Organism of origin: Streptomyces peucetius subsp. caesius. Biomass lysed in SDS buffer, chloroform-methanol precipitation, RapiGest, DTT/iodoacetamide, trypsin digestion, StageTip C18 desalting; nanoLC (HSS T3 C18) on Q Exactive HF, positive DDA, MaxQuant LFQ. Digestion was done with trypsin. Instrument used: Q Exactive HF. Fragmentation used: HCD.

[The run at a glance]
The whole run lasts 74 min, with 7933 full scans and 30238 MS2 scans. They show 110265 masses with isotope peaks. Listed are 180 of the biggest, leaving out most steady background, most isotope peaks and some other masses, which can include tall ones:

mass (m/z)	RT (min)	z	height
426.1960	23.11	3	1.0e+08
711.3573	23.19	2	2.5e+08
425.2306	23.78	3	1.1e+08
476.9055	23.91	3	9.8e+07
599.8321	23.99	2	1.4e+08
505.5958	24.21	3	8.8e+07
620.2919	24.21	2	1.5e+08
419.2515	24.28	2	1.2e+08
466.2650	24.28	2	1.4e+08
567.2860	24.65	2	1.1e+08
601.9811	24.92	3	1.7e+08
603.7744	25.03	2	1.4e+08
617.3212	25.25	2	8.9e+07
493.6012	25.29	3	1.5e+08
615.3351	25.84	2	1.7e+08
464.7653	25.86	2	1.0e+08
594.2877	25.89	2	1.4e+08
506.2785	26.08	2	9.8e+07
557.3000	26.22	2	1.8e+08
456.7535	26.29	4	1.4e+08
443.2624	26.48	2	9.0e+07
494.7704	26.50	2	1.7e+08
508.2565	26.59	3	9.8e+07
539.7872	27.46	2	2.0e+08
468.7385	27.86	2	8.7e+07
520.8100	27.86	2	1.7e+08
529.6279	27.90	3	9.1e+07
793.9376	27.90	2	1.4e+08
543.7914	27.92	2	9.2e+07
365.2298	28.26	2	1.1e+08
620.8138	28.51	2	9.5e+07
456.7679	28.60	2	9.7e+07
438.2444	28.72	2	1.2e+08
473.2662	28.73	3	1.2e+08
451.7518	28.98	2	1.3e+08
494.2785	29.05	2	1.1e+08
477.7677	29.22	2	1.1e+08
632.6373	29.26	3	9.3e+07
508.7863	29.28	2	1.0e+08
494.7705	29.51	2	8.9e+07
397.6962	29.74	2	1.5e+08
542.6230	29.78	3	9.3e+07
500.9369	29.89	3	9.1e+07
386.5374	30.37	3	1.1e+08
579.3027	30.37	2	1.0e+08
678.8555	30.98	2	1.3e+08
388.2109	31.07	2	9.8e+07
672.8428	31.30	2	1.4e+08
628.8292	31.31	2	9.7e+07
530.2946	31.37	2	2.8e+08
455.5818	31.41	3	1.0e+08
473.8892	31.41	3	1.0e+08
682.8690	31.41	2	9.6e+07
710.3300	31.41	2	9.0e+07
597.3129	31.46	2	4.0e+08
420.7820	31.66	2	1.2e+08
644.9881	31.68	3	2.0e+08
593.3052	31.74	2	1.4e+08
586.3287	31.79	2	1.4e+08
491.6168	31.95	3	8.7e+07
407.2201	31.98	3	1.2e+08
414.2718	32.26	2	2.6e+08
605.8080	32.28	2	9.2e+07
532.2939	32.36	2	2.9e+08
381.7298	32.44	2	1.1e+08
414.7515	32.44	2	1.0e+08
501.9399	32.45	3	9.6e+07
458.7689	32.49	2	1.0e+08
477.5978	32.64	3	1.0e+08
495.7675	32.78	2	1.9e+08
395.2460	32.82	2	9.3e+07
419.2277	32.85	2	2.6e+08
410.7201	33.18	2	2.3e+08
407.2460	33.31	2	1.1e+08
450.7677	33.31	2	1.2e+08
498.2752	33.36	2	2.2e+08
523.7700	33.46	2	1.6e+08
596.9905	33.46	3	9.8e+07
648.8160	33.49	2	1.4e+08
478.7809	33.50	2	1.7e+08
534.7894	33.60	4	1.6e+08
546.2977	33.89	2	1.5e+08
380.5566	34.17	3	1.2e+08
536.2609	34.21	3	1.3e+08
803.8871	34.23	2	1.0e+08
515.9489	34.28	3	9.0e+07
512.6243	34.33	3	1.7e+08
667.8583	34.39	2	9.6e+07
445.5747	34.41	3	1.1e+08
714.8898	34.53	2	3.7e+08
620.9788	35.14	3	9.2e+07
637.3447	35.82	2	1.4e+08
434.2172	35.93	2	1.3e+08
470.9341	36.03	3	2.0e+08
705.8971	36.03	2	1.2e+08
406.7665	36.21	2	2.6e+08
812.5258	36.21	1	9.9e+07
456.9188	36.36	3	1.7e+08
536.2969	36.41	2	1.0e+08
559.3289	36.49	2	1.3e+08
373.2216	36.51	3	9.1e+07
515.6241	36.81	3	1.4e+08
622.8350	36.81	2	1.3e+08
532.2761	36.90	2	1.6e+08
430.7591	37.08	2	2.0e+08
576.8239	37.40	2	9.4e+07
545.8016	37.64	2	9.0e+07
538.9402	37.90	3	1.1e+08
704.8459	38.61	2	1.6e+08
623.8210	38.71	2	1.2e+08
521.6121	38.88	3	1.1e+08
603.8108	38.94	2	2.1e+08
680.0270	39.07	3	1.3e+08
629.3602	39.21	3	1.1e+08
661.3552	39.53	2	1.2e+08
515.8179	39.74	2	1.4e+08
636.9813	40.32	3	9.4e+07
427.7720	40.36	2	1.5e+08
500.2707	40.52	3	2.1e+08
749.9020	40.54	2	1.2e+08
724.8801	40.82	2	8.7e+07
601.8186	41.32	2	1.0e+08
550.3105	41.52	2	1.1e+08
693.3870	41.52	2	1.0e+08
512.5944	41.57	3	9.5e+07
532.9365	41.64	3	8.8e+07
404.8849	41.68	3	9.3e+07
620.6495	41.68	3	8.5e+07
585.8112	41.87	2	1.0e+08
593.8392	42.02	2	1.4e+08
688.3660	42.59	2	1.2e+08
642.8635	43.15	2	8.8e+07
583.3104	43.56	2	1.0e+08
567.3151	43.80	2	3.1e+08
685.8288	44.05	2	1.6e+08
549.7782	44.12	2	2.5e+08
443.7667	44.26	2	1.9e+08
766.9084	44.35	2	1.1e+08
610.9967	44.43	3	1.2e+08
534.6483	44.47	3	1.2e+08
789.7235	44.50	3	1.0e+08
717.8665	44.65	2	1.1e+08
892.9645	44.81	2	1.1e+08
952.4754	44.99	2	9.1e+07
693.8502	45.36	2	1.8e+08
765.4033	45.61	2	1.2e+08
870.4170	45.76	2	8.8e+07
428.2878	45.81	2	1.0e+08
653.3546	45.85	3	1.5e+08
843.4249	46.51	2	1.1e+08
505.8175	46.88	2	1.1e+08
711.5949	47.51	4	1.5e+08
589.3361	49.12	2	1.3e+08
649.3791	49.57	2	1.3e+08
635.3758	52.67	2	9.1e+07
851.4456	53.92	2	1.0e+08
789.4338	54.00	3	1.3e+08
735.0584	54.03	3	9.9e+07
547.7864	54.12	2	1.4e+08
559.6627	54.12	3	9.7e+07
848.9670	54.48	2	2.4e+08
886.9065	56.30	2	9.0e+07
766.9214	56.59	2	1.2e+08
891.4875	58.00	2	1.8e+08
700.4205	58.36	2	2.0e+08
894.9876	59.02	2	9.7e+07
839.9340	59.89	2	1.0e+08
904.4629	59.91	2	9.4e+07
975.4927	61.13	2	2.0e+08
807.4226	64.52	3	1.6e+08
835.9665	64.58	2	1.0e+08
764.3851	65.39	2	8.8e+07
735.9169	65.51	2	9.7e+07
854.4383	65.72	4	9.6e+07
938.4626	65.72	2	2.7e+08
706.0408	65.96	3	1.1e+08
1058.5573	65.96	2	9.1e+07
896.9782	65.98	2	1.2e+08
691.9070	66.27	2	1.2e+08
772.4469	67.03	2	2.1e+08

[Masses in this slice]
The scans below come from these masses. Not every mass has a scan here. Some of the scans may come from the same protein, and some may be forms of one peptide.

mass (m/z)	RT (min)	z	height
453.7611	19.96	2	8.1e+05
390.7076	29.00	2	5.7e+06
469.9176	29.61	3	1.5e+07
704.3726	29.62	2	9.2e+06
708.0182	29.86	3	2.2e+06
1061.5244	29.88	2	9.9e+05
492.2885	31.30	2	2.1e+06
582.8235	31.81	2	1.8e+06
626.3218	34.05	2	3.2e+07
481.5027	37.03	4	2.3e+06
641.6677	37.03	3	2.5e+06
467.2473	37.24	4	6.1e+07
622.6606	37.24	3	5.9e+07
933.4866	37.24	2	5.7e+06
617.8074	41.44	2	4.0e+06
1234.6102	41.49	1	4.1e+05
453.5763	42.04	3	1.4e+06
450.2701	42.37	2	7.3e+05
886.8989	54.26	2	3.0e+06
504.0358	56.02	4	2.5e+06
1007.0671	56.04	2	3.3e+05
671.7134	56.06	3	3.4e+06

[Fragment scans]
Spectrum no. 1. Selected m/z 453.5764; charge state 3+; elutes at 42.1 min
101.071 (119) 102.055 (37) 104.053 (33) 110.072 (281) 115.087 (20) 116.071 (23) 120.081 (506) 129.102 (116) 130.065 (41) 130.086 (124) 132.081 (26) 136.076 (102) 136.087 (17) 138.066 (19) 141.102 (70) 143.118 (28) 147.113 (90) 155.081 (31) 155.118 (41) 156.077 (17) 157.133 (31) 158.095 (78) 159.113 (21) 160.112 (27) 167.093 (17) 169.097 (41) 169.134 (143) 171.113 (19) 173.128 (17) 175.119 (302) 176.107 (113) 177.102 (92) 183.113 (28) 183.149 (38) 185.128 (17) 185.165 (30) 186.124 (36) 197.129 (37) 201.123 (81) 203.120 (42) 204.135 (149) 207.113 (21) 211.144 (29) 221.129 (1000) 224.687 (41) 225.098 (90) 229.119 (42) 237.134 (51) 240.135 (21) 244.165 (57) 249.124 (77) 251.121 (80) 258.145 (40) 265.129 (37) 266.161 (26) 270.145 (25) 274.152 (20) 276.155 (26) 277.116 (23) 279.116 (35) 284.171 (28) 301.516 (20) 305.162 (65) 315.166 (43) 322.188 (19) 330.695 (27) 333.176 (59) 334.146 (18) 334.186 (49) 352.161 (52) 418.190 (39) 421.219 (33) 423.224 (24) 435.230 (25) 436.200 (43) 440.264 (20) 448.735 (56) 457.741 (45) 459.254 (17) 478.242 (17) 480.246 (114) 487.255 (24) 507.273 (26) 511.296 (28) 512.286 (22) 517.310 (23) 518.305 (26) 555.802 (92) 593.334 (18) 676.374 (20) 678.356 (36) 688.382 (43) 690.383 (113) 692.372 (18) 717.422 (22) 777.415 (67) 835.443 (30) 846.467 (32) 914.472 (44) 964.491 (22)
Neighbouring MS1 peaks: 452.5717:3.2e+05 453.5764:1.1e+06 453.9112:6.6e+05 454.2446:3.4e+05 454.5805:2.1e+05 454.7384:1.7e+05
Identified fragments:
y1 147.113
y2 333.176
y2²⁺ 167.093
y3 480.246
y4 593.334
y5 690.383
y6 777.415
y7 914.472
y7²⁺ 457.741
y8²⁺ 507.273
y9²⁺ 555.802
b2 249.124
y1-H2O 129.102
y1-NH3 130.086
y2-H2O 315.166
y7-H2O²⁺ 448.735
a2 221.129
internal-PV-CO 169.134
internal-PI-CO 183.149
internal-PV 197.129
internal-PI 211.144
internal-HS 225.098
internal-VH 237.134
internal-PVH 334.186
internal-PVHS 421.219
immonium H 110.072
immonium F 120.081
ID: TFPVHSPIFE(cam)K (fair)
Source protein: Large ribosomal subunit protein bL19 (rplS, A0ABY6ICF9), if the peptide is right

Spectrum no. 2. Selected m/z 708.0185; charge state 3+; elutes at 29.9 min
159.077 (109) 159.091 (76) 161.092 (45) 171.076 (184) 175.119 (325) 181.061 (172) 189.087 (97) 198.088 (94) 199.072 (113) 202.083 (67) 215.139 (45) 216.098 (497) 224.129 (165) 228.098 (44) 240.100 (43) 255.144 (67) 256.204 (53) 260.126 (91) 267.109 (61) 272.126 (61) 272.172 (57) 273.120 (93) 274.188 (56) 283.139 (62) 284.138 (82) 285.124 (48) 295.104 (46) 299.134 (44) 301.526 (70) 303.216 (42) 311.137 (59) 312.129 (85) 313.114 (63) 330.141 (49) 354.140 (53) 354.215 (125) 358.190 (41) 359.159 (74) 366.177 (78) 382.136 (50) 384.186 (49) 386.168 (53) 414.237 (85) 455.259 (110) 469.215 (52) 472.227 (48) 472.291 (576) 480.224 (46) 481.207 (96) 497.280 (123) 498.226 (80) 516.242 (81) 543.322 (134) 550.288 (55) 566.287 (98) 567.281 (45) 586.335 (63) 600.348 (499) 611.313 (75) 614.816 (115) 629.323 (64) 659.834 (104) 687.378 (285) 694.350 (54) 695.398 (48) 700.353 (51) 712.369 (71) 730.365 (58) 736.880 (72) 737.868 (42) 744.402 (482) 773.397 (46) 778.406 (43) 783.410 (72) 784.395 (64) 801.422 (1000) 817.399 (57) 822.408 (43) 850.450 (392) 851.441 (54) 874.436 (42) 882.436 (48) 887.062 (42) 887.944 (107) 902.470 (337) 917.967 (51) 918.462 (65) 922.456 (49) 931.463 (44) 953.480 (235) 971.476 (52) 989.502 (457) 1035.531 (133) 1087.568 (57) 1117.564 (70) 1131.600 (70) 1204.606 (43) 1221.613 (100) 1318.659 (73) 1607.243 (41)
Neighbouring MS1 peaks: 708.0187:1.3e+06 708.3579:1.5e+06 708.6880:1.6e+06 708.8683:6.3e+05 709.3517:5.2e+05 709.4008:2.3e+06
Identified fragments:
y1 175.119
y2 274.188
y4 472.291
y5 543.322
y6 600.348
y7 687.378
y8 744.402
y9 801.422
y10 902.470
y11 989.502
y12 1117.564
b2 216.098
b3 273.120
b4 330.141
b6 516.242
b7 629.323
b9 817.399
b10 918.462
y4-NH3 455.259
y9-H2O 783.410
y9-NH3 784.395
y19-H2O²⁺ 887.944
b2-H2O 198.088
b2-NH3 199.072
b4-H2O 312.129
b4-NH3 313.114
b7-H2O 611.313
b8-H2O 712.369
internal-TG 159.077
internal-TS-CO 161.092
internal-TS-H2O 171.076
internal-TS 189.087
internal-GGS 202.083
internal-LT 215.139
ID: SQGGSVLTSTSQSTGGSGAPTVR (firm)

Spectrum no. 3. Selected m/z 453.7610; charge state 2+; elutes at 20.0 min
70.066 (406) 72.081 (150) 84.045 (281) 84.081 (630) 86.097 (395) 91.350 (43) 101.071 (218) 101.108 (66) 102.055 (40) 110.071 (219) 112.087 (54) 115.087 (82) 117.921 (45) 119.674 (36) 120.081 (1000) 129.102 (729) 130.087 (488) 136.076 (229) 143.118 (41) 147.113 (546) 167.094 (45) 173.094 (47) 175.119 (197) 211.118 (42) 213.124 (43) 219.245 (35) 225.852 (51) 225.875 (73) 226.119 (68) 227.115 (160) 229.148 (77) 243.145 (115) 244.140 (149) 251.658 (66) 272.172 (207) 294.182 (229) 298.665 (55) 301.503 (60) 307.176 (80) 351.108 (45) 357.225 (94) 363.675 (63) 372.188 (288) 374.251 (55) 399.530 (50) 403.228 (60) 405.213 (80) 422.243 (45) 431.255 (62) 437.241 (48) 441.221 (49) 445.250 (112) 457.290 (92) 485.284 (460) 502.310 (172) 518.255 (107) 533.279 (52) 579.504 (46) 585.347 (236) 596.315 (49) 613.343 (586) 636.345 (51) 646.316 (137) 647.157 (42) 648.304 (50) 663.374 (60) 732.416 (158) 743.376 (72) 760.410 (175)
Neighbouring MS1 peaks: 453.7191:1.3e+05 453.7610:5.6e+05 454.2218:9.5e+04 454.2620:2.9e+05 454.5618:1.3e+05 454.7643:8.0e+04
Identified fragments:
y1 147.113
y2 294.182
y3 422.243
b2 244.140
b3 357.225
b4 485.284
b4²⁺ 243.145
b5 613.343
b5²⁺ 307.176
b6 760.410
y1-H2O 129.102
y1-NH3 130.087
y3-NH3 405.213
b2-NH3 227.115
b5-NH3 596.315
b5-NH3²⁺ 298.665
b6-NH3 743.376
a4 457.290
a5 585.347
a6 732.416
precursor-NH3²⁺ 445.250
immonium Q-NH3 84.045
immonium K-NH3 84.081
immonium L/I 86.097
immonium Q 101.071
immonium K 101.108
immonium R-NH3 112.087
immonium F 120.081
ID: SRIQQFK (firm)
Source protein: Large ribosomal subunit protein bL19 (rplS, A0ABY6ICF9)

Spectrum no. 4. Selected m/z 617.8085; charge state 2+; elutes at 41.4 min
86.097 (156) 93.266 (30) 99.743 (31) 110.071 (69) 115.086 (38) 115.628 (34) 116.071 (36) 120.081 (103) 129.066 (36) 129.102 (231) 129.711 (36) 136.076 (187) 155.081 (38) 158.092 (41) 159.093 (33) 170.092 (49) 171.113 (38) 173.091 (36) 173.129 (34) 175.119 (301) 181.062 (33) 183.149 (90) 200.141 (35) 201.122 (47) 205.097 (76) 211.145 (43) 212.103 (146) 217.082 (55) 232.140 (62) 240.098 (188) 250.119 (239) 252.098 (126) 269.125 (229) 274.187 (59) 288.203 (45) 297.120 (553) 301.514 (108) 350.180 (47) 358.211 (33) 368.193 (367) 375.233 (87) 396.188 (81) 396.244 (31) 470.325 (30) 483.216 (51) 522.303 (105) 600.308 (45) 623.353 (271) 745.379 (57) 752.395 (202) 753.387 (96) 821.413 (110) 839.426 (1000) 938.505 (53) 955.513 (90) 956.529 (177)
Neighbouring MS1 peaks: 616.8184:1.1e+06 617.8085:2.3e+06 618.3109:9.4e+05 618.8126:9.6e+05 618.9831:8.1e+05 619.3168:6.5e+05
Identified fragments:
y1 175.119
y2 274.187
y3 375.233
y4 522.303
y5 623.353
y6 752.395
y7 839.426
b3 240.098
b4 297.120
b5 396.188
b6 483.216
y1-NH3 158.092
y3-NH3 358.211
y7-H2O 821.413
a3 212.103
a4 269.125
a5 368.193
internal-GA 129.066
internal-TV-CO 173.129
internal-TV 201.122
internal-SE 217.082
immonium F 120.081
ID: (pyro)-QGAGVSETFTVR (firm)
Source protein: Large ribosomal subunit protein bL19 (rplS, A0ABY6ICF9)

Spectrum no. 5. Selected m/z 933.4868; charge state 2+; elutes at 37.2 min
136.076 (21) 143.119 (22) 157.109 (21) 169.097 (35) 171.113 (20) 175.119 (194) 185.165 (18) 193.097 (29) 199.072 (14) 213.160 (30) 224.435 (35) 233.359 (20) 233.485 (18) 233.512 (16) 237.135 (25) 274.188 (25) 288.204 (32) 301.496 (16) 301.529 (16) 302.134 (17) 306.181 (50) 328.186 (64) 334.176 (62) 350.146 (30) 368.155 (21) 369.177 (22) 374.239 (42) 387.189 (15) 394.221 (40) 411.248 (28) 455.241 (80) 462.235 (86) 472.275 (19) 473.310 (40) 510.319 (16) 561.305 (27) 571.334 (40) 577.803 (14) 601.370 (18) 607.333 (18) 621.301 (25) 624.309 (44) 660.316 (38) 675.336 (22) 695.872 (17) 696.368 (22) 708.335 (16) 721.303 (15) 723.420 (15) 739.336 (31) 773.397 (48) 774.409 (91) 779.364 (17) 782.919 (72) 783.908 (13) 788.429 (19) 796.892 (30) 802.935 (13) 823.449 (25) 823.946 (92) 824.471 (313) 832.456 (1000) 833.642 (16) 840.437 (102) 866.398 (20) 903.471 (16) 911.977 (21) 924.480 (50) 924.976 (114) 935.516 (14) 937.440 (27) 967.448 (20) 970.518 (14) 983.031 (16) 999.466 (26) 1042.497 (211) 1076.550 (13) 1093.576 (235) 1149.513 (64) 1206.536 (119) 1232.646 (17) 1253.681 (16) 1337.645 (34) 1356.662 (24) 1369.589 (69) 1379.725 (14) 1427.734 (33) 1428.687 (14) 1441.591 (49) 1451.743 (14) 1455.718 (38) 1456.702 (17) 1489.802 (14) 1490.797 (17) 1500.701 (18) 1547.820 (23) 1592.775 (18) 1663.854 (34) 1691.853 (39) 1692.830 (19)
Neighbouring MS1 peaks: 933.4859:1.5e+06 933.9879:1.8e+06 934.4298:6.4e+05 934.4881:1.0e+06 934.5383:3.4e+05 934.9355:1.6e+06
Identified fragments:
y1 175.119
y2 274.188
y3 411.248
y4 510.319
y6 723.420
y7 824.471
y10 1093.576
y14²⁺ 782.919
y15²⁺ 832.456
b3 302.134
b7 773.397
b10 1042.497
b13 1356.662
b14 1455.718
b15 1592.775
b15²⁺ 796.892
b16 1691.853
y1-H2O 157.109
y3-NH3 394.221
y5-NH3 607.333
y10-NH3 1076.550
y11-NH3 1232.646
y12-NH3 1379.725
y14-NH3 1547.820
y14-NH3²⁺ 774.409
y15-H2O²⁺ 823.449
y15-NH3²⁺ 823.946
b9-H2O²⁺ 455.241
a14 1427.734
a16 1663.854
precursor-H2O²⁺ 924.480
precursor-NH3²⁺ 924.976
internal-PA 169.097
internal-VH 237.135
ID: SDVPAFRPGDTVNVHVR (firm)
Source protein: Large ribosomal subunit protein bL19 (rplS, A0ABY6ICF9)

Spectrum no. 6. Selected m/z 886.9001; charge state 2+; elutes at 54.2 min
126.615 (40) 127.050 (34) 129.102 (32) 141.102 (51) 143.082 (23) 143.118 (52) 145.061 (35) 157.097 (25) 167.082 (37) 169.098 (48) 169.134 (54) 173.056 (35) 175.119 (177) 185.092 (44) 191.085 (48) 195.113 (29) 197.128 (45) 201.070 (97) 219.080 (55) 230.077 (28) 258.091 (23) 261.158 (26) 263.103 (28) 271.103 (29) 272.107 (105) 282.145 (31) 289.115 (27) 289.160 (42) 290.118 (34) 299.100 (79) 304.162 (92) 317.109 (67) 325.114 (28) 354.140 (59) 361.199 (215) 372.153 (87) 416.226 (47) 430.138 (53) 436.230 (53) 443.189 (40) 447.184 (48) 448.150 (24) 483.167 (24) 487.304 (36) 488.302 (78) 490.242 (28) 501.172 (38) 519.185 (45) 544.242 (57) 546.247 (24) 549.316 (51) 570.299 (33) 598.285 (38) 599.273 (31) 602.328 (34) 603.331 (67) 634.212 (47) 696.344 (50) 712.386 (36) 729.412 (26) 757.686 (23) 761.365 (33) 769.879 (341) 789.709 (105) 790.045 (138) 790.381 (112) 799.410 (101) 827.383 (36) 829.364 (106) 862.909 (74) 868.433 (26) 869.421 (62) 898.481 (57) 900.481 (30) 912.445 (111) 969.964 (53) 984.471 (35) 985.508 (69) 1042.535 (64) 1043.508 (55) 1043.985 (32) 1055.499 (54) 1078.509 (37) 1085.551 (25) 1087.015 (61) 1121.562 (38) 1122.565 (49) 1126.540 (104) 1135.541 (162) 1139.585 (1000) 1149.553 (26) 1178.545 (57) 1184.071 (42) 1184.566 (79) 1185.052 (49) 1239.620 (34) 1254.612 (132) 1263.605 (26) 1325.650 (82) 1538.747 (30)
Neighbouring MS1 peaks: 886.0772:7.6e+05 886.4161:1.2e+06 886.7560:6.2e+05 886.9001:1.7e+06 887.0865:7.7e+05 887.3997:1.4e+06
Identified fragments: -
ID: unknown

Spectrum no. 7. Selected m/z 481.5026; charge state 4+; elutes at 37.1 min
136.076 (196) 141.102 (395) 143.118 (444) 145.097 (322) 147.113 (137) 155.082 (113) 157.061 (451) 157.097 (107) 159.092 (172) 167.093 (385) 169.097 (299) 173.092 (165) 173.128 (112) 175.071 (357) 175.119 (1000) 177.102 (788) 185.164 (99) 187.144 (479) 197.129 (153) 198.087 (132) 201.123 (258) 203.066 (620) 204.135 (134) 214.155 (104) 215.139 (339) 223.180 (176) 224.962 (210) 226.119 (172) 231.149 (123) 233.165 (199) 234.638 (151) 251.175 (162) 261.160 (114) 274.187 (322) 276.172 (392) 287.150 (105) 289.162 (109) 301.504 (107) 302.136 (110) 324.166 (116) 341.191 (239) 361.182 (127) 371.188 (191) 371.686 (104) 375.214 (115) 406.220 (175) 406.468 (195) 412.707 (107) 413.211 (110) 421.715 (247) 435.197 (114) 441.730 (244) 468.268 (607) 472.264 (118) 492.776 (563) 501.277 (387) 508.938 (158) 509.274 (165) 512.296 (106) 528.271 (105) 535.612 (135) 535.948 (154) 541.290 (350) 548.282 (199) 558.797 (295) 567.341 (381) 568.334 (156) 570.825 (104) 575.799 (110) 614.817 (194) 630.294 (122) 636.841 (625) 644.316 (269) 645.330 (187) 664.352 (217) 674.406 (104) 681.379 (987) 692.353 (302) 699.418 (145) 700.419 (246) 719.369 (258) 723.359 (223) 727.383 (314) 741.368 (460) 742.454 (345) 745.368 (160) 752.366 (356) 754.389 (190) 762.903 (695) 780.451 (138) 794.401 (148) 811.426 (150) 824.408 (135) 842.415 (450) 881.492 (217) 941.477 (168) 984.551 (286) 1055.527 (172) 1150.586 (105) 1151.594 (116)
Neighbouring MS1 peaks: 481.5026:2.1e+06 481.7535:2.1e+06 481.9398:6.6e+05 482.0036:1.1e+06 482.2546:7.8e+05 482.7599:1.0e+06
Compared with scan 5, the neutral mass is about 57.02 Da heavier. Recurring here: that scan's b3, y1 and y2. Moved by the same mass: that scan's y3 to 468.268, y4 to 567.341, y6 to 780.451, y7 to 881.492, y10 to 1150.586.
Identified fragments:
y1 175.119
y2 274.187
y3 468.268
y3²⁺ 234.638
y4 567.341
y5 681.379
y5²⁺ 341.191
y6 780.451
y7 881.492
y10 1150.586
y10²⁺ 575.799
y12²⁺ 727.383
y13²⁺ 762.903
y13³⁺ 508.938
y14²⁺ 811.426
y14³⁺ 541.290
y14⁴⁺ 406.220
b2 203.066
b3 302.136
y5-NH3 664.352
y11-NH3²⁺ 645.330
y13-NH3²⁺ 754.389
b14-H2O²⁺ 719.369
a2 175.071
internal-AFR 375.214
internal-PAFR 472.264
y14⁴⁺ iso1 406.468
y13³⁺ iso1 509.274
y10 iso1 1151.594
ID: SDVPAFRPGDTVNVH(cam)VR (good)
Source protein: Large ribosomal subunit protein bL19 (rplS, A0ABY6ICF9)

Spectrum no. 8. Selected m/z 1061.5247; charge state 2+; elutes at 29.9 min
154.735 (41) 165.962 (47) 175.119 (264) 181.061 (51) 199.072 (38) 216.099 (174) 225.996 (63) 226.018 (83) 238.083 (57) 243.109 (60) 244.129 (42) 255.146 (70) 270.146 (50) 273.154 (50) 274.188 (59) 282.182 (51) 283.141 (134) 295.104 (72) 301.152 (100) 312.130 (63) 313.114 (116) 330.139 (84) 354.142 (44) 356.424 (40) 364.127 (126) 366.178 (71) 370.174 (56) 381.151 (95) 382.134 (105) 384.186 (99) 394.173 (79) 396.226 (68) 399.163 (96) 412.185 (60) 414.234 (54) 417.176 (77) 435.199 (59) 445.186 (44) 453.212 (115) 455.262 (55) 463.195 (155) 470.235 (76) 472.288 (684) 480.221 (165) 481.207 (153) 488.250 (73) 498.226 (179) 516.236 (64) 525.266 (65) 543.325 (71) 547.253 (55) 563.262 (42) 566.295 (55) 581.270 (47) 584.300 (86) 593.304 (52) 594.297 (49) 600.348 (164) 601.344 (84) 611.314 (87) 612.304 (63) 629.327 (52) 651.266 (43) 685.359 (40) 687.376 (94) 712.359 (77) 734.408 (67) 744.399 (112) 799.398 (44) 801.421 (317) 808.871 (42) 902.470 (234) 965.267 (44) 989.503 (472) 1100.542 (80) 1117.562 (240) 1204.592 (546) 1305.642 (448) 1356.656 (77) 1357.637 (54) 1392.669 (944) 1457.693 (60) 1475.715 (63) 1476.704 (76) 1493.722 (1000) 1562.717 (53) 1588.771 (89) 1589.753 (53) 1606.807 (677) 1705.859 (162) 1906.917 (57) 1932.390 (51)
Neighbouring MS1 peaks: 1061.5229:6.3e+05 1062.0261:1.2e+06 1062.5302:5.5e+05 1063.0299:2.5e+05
Same neutral mass as scan 2, at another charge and at about the same time. Recurring here: that scan's y5, y6, y7, y8, y9, y10, y11 and y12.
Identified fragments:
y1 175.119
y2 274.188
y4 472.288
y5 543.325
y6 600.348
y7 687.376
y8 744.399
y9 801.421
y10 902.470
y11 989.503
y12 1117.562
y13 1204.592
y14 1305.642
y15 1392.669
y16 1493.722
y17 1606.807
y18 1705.859
b2 216.099
b4 330.139
b5 417.176
b6 516.236
b7 629.327
y4-NH3 455.262
y12-NH3 1100.542
y16-H2O 1475.715
y16-NH3 1476.704
b2-NH3 199.072
b4-H2O 312.130
b4-NH3 313.114
b5-H2O 399.163
b6-H2O 498.226
b7-H2O 611.314
b7-NH3 612.304
b8-H2O 712.359
b9-H2O 799.398
a6 488.250
internal-QGG 243.109
internal-GSV 244.129
internal-APT 270.146
internal-GGSV 301.152
ID: SQGGSVLTSTSQSTGGSGAPTVR (firm)

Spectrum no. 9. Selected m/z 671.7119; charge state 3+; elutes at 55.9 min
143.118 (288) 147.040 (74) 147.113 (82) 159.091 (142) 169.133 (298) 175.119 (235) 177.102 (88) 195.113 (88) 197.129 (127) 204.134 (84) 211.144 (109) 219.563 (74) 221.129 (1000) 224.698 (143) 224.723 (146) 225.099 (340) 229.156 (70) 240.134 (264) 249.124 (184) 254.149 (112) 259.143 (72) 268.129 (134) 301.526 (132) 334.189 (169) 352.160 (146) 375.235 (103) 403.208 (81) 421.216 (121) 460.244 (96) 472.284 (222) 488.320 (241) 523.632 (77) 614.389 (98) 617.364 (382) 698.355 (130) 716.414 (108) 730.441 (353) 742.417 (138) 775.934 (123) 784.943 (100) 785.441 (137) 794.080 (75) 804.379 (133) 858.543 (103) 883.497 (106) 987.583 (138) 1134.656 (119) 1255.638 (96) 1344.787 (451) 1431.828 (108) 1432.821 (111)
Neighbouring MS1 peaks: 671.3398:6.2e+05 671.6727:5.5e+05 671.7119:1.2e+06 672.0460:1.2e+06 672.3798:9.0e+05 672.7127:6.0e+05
Identified fragments:
y1 175.119
y3 375.235
y4 488.320
y5 617.364
y6 730.441
y7 858.543
y8 987.583
y9 1134.656
y11 1344.787
y12 1431.828
y12²⁺ 716.414
y13²⁺ 784.943
b2 249.124
y2-NH3 259.143
y13-H2O²⁺ 775.934
a2 221.129
internal-PV-CO 169.133
internal-PV 197.129
internal-PI 211.144
internal-HS 225.099
internal-PVH 334.189
y13²⁺ iso1 785.441
y12 iso1 1432.821
ID: TFPVHSPIFEKIELVTR (firm)
Source protein: Large ribosomal subunit protein bL19 (rplS, A0ABY6ICF9)

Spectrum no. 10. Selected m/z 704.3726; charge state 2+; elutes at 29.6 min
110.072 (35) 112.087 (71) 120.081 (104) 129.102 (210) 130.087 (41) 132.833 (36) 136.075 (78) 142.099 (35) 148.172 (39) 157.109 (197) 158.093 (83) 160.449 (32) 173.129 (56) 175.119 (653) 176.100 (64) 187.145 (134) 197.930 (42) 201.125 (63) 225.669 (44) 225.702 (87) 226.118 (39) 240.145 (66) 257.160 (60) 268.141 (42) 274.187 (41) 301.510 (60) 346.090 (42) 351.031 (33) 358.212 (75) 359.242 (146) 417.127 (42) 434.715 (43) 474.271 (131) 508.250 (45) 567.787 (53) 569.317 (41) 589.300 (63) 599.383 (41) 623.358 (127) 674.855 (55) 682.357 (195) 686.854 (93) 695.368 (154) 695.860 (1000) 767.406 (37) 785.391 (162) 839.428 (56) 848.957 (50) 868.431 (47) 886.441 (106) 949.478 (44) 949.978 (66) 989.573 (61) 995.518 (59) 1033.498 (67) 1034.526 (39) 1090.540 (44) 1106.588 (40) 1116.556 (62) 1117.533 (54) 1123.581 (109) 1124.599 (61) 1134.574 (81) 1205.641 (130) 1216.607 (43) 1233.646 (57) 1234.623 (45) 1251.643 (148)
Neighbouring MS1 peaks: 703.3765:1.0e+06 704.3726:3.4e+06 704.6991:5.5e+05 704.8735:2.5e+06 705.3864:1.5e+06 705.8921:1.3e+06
Relative to scan 4, this peptide measures about 173.13 Da heavier. Shared peaks include scan 4's y1, y2, y5 and y7. Shifted by that mass: scan 4's b5 to 569.317 (b6 here).
Identified fragments:
y1 175.119
y2 274.187
y5 623.358
y7 839.428
y9 995.518
y11 1123.581
y12 1251.643
b6 569.317
b8 785.391
b9 886.441
b10 1033.498
b11 1134.574
b11²⁺ 567.787
b12 1233.646
y1-H2O 157.109
y1-NH3 158.093
y2-NH3 257.160
y3-NH3 358.212
y12-NH3 1234.623
b2-NH3 268.141
b9-H2O 868.431
b9-H2O²⁺ 434.715
b10-H2O²⁺ 508.250
b11-H2O 1116.556
b11-NH3 1117.533
b12-NH3 1216.607
precursor-H2O²⁺ 695.368
precursor-NH3²⁺ 695.860
internal-TV-CO 173.129
internal-TV 201.125
immonium R-NH3 112.087
immonium F 120.081
ID: RQGAGVSETFTVR (firm)
Source protein: Large ribosomal subunit protein bL19 (rplS, A0ABY6ICF9)

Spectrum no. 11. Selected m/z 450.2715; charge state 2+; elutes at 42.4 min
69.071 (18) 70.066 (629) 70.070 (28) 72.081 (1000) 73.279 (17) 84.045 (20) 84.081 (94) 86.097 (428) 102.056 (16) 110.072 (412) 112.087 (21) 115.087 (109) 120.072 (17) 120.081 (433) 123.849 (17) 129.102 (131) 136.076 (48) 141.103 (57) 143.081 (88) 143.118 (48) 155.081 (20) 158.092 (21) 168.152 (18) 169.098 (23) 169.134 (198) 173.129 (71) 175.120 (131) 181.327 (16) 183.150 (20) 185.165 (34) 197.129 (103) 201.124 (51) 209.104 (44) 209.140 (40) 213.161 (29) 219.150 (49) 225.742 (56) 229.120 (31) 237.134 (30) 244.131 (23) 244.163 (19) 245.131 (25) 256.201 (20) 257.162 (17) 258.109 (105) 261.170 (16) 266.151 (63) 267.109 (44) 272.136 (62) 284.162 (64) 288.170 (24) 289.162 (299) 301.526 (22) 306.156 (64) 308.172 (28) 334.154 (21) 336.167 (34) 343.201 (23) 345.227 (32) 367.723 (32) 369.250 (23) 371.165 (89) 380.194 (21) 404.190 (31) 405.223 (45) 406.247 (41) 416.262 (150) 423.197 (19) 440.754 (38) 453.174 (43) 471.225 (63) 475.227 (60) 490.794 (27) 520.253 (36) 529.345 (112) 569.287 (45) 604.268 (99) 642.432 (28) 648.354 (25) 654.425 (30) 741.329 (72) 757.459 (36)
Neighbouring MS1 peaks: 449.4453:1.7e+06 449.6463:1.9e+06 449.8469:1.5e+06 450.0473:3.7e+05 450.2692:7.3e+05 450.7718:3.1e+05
Identified fragments:
y1 175.120
y3 345.227
y4 416.262
y5 529.345
y6 642.432
y7 757.459
b2 143.081
b3 258.109
y1-NH3 158.092
y2-NH3 257.162
a2 115.087
internal-LLAA 369.250
immonium V 72.081
immonium L/I 86.097
immonium R-NH3 112.087
ID: AADLLAAVR (firm)
Source protein: ATP-binding domain-containing protein (OGH68_07035, A0ABY6IHD0)
Further peaks fit a co-eluting peptide: VPAHVDKIVFPVSIHEADNR/5 at m/z 449.45, with b2 197.129, y2 289.162, y3 404.190, b4 405.223, y4 475.227, y5 604.268, y6 741.329

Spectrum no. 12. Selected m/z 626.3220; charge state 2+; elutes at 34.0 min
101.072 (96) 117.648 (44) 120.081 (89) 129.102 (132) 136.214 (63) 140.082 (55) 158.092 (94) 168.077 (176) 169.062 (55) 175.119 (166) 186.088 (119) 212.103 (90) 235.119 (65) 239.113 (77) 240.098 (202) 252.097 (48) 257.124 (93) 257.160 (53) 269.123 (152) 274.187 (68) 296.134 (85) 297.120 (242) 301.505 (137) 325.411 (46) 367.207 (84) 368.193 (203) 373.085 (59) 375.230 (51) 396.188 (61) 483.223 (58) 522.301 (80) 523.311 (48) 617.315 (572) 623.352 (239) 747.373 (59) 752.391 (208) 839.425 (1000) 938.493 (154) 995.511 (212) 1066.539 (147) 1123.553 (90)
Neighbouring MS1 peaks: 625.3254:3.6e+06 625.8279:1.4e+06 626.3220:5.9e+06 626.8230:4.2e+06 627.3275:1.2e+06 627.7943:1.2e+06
Against scan 4, the neutral mass is about 17.03 Da heavier. Shared peaks include scan 4's y1, y2, y3, y4, y5, y6 and y7. Moved by the same mass: that scan's b3 to 257.124.
Identified fragments:
y1 175.119
y2 274.187
y3 375.230
y4 522.301
y5 623.352
y6 752.391
y7 839.425
y8 938.493
y9 995.511
y10 1066.539
b2 186.088
b3 257.124
y2-NH3 257.160
y6-NH3²⁺ 368.193
b2-H2O 168.077
b2-NH3 169.062
b3-H2O 239.113
b3-NH3 240.098
b4-H2O 296.134
b4-NH3 297.120
b5-NH3 396.188
b6-NH3 483.223
a1 101.072
a2 158.092
precursor-H2O²⁺ 617.315
immonium F 120.081
ID: QGAGVSETFTVR (firm)
Source protein: Large ribosomal subunit protein bL19 (rplS, A0ABY6ICF9)

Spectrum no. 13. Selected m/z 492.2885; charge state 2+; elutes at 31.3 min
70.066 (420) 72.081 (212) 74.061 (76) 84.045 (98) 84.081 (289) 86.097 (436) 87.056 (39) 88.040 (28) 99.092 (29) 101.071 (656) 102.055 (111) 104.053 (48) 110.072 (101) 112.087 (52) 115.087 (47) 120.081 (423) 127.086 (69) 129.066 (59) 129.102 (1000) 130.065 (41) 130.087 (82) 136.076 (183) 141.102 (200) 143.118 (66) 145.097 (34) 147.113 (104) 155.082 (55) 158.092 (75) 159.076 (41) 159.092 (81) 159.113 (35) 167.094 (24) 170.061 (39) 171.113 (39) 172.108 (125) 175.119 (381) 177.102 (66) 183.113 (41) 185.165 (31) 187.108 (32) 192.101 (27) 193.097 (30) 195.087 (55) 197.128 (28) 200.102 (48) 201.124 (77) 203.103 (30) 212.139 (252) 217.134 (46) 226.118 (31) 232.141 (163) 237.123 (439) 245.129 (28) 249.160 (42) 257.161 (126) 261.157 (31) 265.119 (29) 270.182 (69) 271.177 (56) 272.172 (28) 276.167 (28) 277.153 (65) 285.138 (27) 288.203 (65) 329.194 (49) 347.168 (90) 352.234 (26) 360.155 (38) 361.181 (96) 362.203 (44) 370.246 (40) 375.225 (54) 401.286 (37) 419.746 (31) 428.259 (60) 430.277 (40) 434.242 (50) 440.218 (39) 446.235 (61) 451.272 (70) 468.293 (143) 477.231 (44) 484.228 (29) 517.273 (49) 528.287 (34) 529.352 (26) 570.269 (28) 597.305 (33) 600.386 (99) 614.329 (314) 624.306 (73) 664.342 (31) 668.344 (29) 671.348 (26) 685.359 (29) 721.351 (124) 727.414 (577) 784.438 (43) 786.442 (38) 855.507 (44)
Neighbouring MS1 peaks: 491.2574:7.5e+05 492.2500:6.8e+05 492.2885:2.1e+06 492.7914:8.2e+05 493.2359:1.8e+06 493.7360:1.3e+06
Identified fragments:
y1 175.119
y2 288.203
y3 451.272
y4 614.329
y5 727.414
y6 855.507
y6²⁺ 428.259
b1 129.066
b2 257.161
b3 370.246
y1-NH3 158.092
y2-NH3 271.177
y3-NH3 434.242
y4-NH3 597.305
y6-NH3²⁺ 419.746
b3-H2O 352.234
a1 101.071
internal-LYY 440.218
immonium K-NH3 84.081
immonium L/I 86.097
immonium R-NH3 112.087
immonium Y 136.076
ID: (cam)-AKLYYLR (good)
Source protein: Large ribosomal subunit protein bL19 (rplS, A0ABY6ICF9)

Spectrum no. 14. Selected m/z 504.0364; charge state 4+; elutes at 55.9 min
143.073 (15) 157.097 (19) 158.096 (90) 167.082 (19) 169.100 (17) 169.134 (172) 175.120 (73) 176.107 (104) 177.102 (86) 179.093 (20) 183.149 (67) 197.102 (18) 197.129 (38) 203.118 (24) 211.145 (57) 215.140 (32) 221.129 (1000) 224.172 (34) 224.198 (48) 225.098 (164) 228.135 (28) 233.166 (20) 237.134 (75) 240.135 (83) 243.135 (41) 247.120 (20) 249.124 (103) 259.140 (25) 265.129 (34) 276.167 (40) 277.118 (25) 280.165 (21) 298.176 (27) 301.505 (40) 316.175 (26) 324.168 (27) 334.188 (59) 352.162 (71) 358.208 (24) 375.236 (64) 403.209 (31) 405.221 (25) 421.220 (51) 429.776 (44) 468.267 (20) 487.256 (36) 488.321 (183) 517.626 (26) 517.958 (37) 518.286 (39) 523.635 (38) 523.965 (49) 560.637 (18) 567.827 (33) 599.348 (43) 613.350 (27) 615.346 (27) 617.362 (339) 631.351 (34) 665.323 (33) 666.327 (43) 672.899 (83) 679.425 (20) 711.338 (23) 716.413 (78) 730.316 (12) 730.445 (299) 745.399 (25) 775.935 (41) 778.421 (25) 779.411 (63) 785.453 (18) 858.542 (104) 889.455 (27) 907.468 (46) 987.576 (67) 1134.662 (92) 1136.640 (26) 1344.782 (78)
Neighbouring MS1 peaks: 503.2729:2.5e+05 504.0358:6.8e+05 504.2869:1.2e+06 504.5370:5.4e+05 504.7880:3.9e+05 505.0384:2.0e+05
The same neutral mass as scan 9, at another charge and at about the same time. Recurring here: scan 9's y4, y5, y6, y7, y8, y9, y11 and y12²⁺.
Identified fragments:
y1 175.120
y2 276.167
y3 375.236
y4 488.321
y5 617.362
y6 730.445
y7 858.542
y7²⁺ 429.776
y8 987.576
y9 1134.662
y9²⁺ 567.827
y11 1344.782
y11²⁺ 672.899
y12²⁺ 716.413
y13³⁺ 523.635
b2 249.124
y2-NH3 259.140
y3-NH3 358.208
y5-H2O 599.348
y13-H2O²⁺ 775.935
a2 221.129
internal-PV-CO 169.134
internal-PI-CO 183.149
internal-HS-CO 197.102
internal-PV 197.129
internal-PI 211.145
internal-IE-CO 215.140
internal-HS 225.098
internal-VH 237.134
internal-IE 243.135
internal-FE 277.118
internal-SPI-H2O 280.165
internal-SPI 298.176
internal-VHS 324.168
internal-PVH 334.188
internal-PVHS 421.220
internal-PIFE 487.256
y13³⁺ iso1 523.965
ID: TFPVHSPIFEKIELVTR (firm)
Source protein: Large ribosomal subunit protein bL19 (rplS, A0ABY6ICF9)

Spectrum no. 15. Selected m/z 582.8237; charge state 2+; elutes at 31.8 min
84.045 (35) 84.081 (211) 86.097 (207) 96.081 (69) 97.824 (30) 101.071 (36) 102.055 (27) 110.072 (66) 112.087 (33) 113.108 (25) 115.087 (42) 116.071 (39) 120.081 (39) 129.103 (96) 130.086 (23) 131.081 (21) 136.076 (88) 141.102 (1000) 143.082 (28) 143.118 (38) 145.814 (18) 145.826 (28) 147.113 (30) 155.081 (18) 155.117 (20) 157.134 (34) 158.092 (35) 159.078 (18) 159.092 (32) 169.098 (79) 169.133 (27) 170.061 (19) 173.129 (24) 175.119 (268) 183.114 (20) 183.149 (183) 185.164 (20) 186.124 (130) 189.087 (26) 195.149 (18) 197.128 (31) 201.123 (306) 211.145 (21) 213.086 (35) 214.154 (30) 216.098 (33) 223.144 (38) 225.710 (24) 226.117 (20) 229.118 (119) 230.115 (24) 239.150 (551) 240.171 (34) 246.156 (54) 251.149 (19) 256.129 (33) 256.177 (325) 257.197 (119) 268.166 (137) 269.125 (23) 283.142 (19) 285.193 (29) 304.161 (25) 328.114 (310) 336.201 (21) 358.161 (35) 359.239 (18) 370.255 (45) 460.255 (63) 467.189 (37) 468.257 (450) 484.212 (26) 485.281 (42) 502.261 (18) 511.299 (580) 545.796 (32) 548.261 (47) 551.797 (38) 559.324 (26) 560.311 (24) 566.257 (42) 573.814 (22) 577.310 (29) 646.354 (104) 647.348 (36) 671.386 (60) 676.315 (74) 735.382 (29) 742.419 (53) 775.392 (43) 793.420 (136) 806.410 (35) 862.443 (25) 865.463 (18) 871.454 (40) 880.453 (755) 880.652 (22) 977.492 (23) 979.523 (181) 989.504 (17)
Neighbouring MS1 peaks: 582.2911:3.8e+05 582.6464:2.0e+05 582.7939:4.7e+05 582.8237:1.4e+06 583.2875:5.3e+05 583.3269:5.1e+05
Identified fragments:
y1 175.119
y2 304.161
y4 460.255
y5 559.324
y6 646.354
y7 793.420
y8 880.453
y9 979.523
b2 285.193
y1-NH3 158.092
y8-H2O 862.443
b2-NH3 268.166
b4-NH3 502.261
a2 257.197
precursor-H2O²⁺ 573.814
immonium E-H2O 84.045
immonium E 102.055
immonium R-NH3 112.087
immonium F 120.081
ID: K(cam)VSFSVGVER (fair); (cam)-KVSFSVGVER (speculative)
The fragments leave the site open.
Source protein: Large ribosomal subunit protein bL19 (rplS, A0ABY6ICF9)

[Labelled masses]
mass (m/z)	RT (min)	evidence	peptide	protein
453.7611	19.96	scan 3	SRIQQFK	rplS
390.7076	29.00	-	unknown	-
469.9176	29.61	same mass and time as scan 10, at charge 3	RQGAGVSETFTVR	rplS
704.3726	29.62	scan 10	RQGAGVSETFTVR	rplS
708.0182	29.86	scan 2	SQGGSVLTSTSQSTGGSGAPTVR	-
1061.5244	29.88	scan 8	SQGGSVLTSTSQSTGGSGAPTVR	-
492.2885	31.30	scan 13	(cam)-AKLYYLR	rplS
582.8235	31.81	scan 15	K(cam)VSFSVGVER (site uncertain)	rplS
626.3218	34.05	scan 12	QGAGVSETFTVR	rplS
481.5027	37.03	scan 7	SDVPAFRPGDTVNVH(cam)VR	rplS
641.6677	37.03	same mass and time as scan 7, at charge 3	SDVPAFRPGDTVNVH(cam)VR	rplS
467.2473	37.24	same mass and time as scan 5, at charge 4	SDVPAFRPGDTVNVHVR	rplS
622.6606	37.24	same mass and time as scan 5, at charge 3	SDVPAFRPGDTVNVHVR	rplS
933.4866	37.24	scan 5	SDVPAFRPGDTVNVHVR	rplS
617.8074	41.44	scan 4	(pyro)-QGAGVSETFTVR	rplS
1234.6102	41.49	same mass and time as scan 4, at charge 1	(pyro)-QGAGVSETFTVR	rplS
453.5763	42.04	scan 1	TFPVHSPIFE(cam)K (uncertain)	rplS, if the peptide is right
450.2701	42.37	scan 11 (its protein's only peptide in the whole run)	AADLLAAVR	ATP-binding domain-containing protein (A0ABY6IHD0) (rests on one peptide)
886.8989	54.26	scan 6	unknown	-
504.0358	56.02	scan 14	TFPVHSPIFEKIELVTR	rplS
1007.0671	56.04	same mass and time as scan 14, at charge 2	TFPVHSPIFEKIELVTR	rplS
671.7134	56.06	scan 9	TFPVHSPIFEKIELVTR	rplS

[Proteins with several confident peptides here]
- Scans 3, 4, 5, 7, 9, 10, 12, 13, 14 and 15: 7 peptides of Large ribosomal subunit protein bL19 (rplS, A0ABY6ICF9). These scans cover residues 15-31, 38-44, 50-89 and 95-101 of its 116 residues. Scan 1 may belong here too.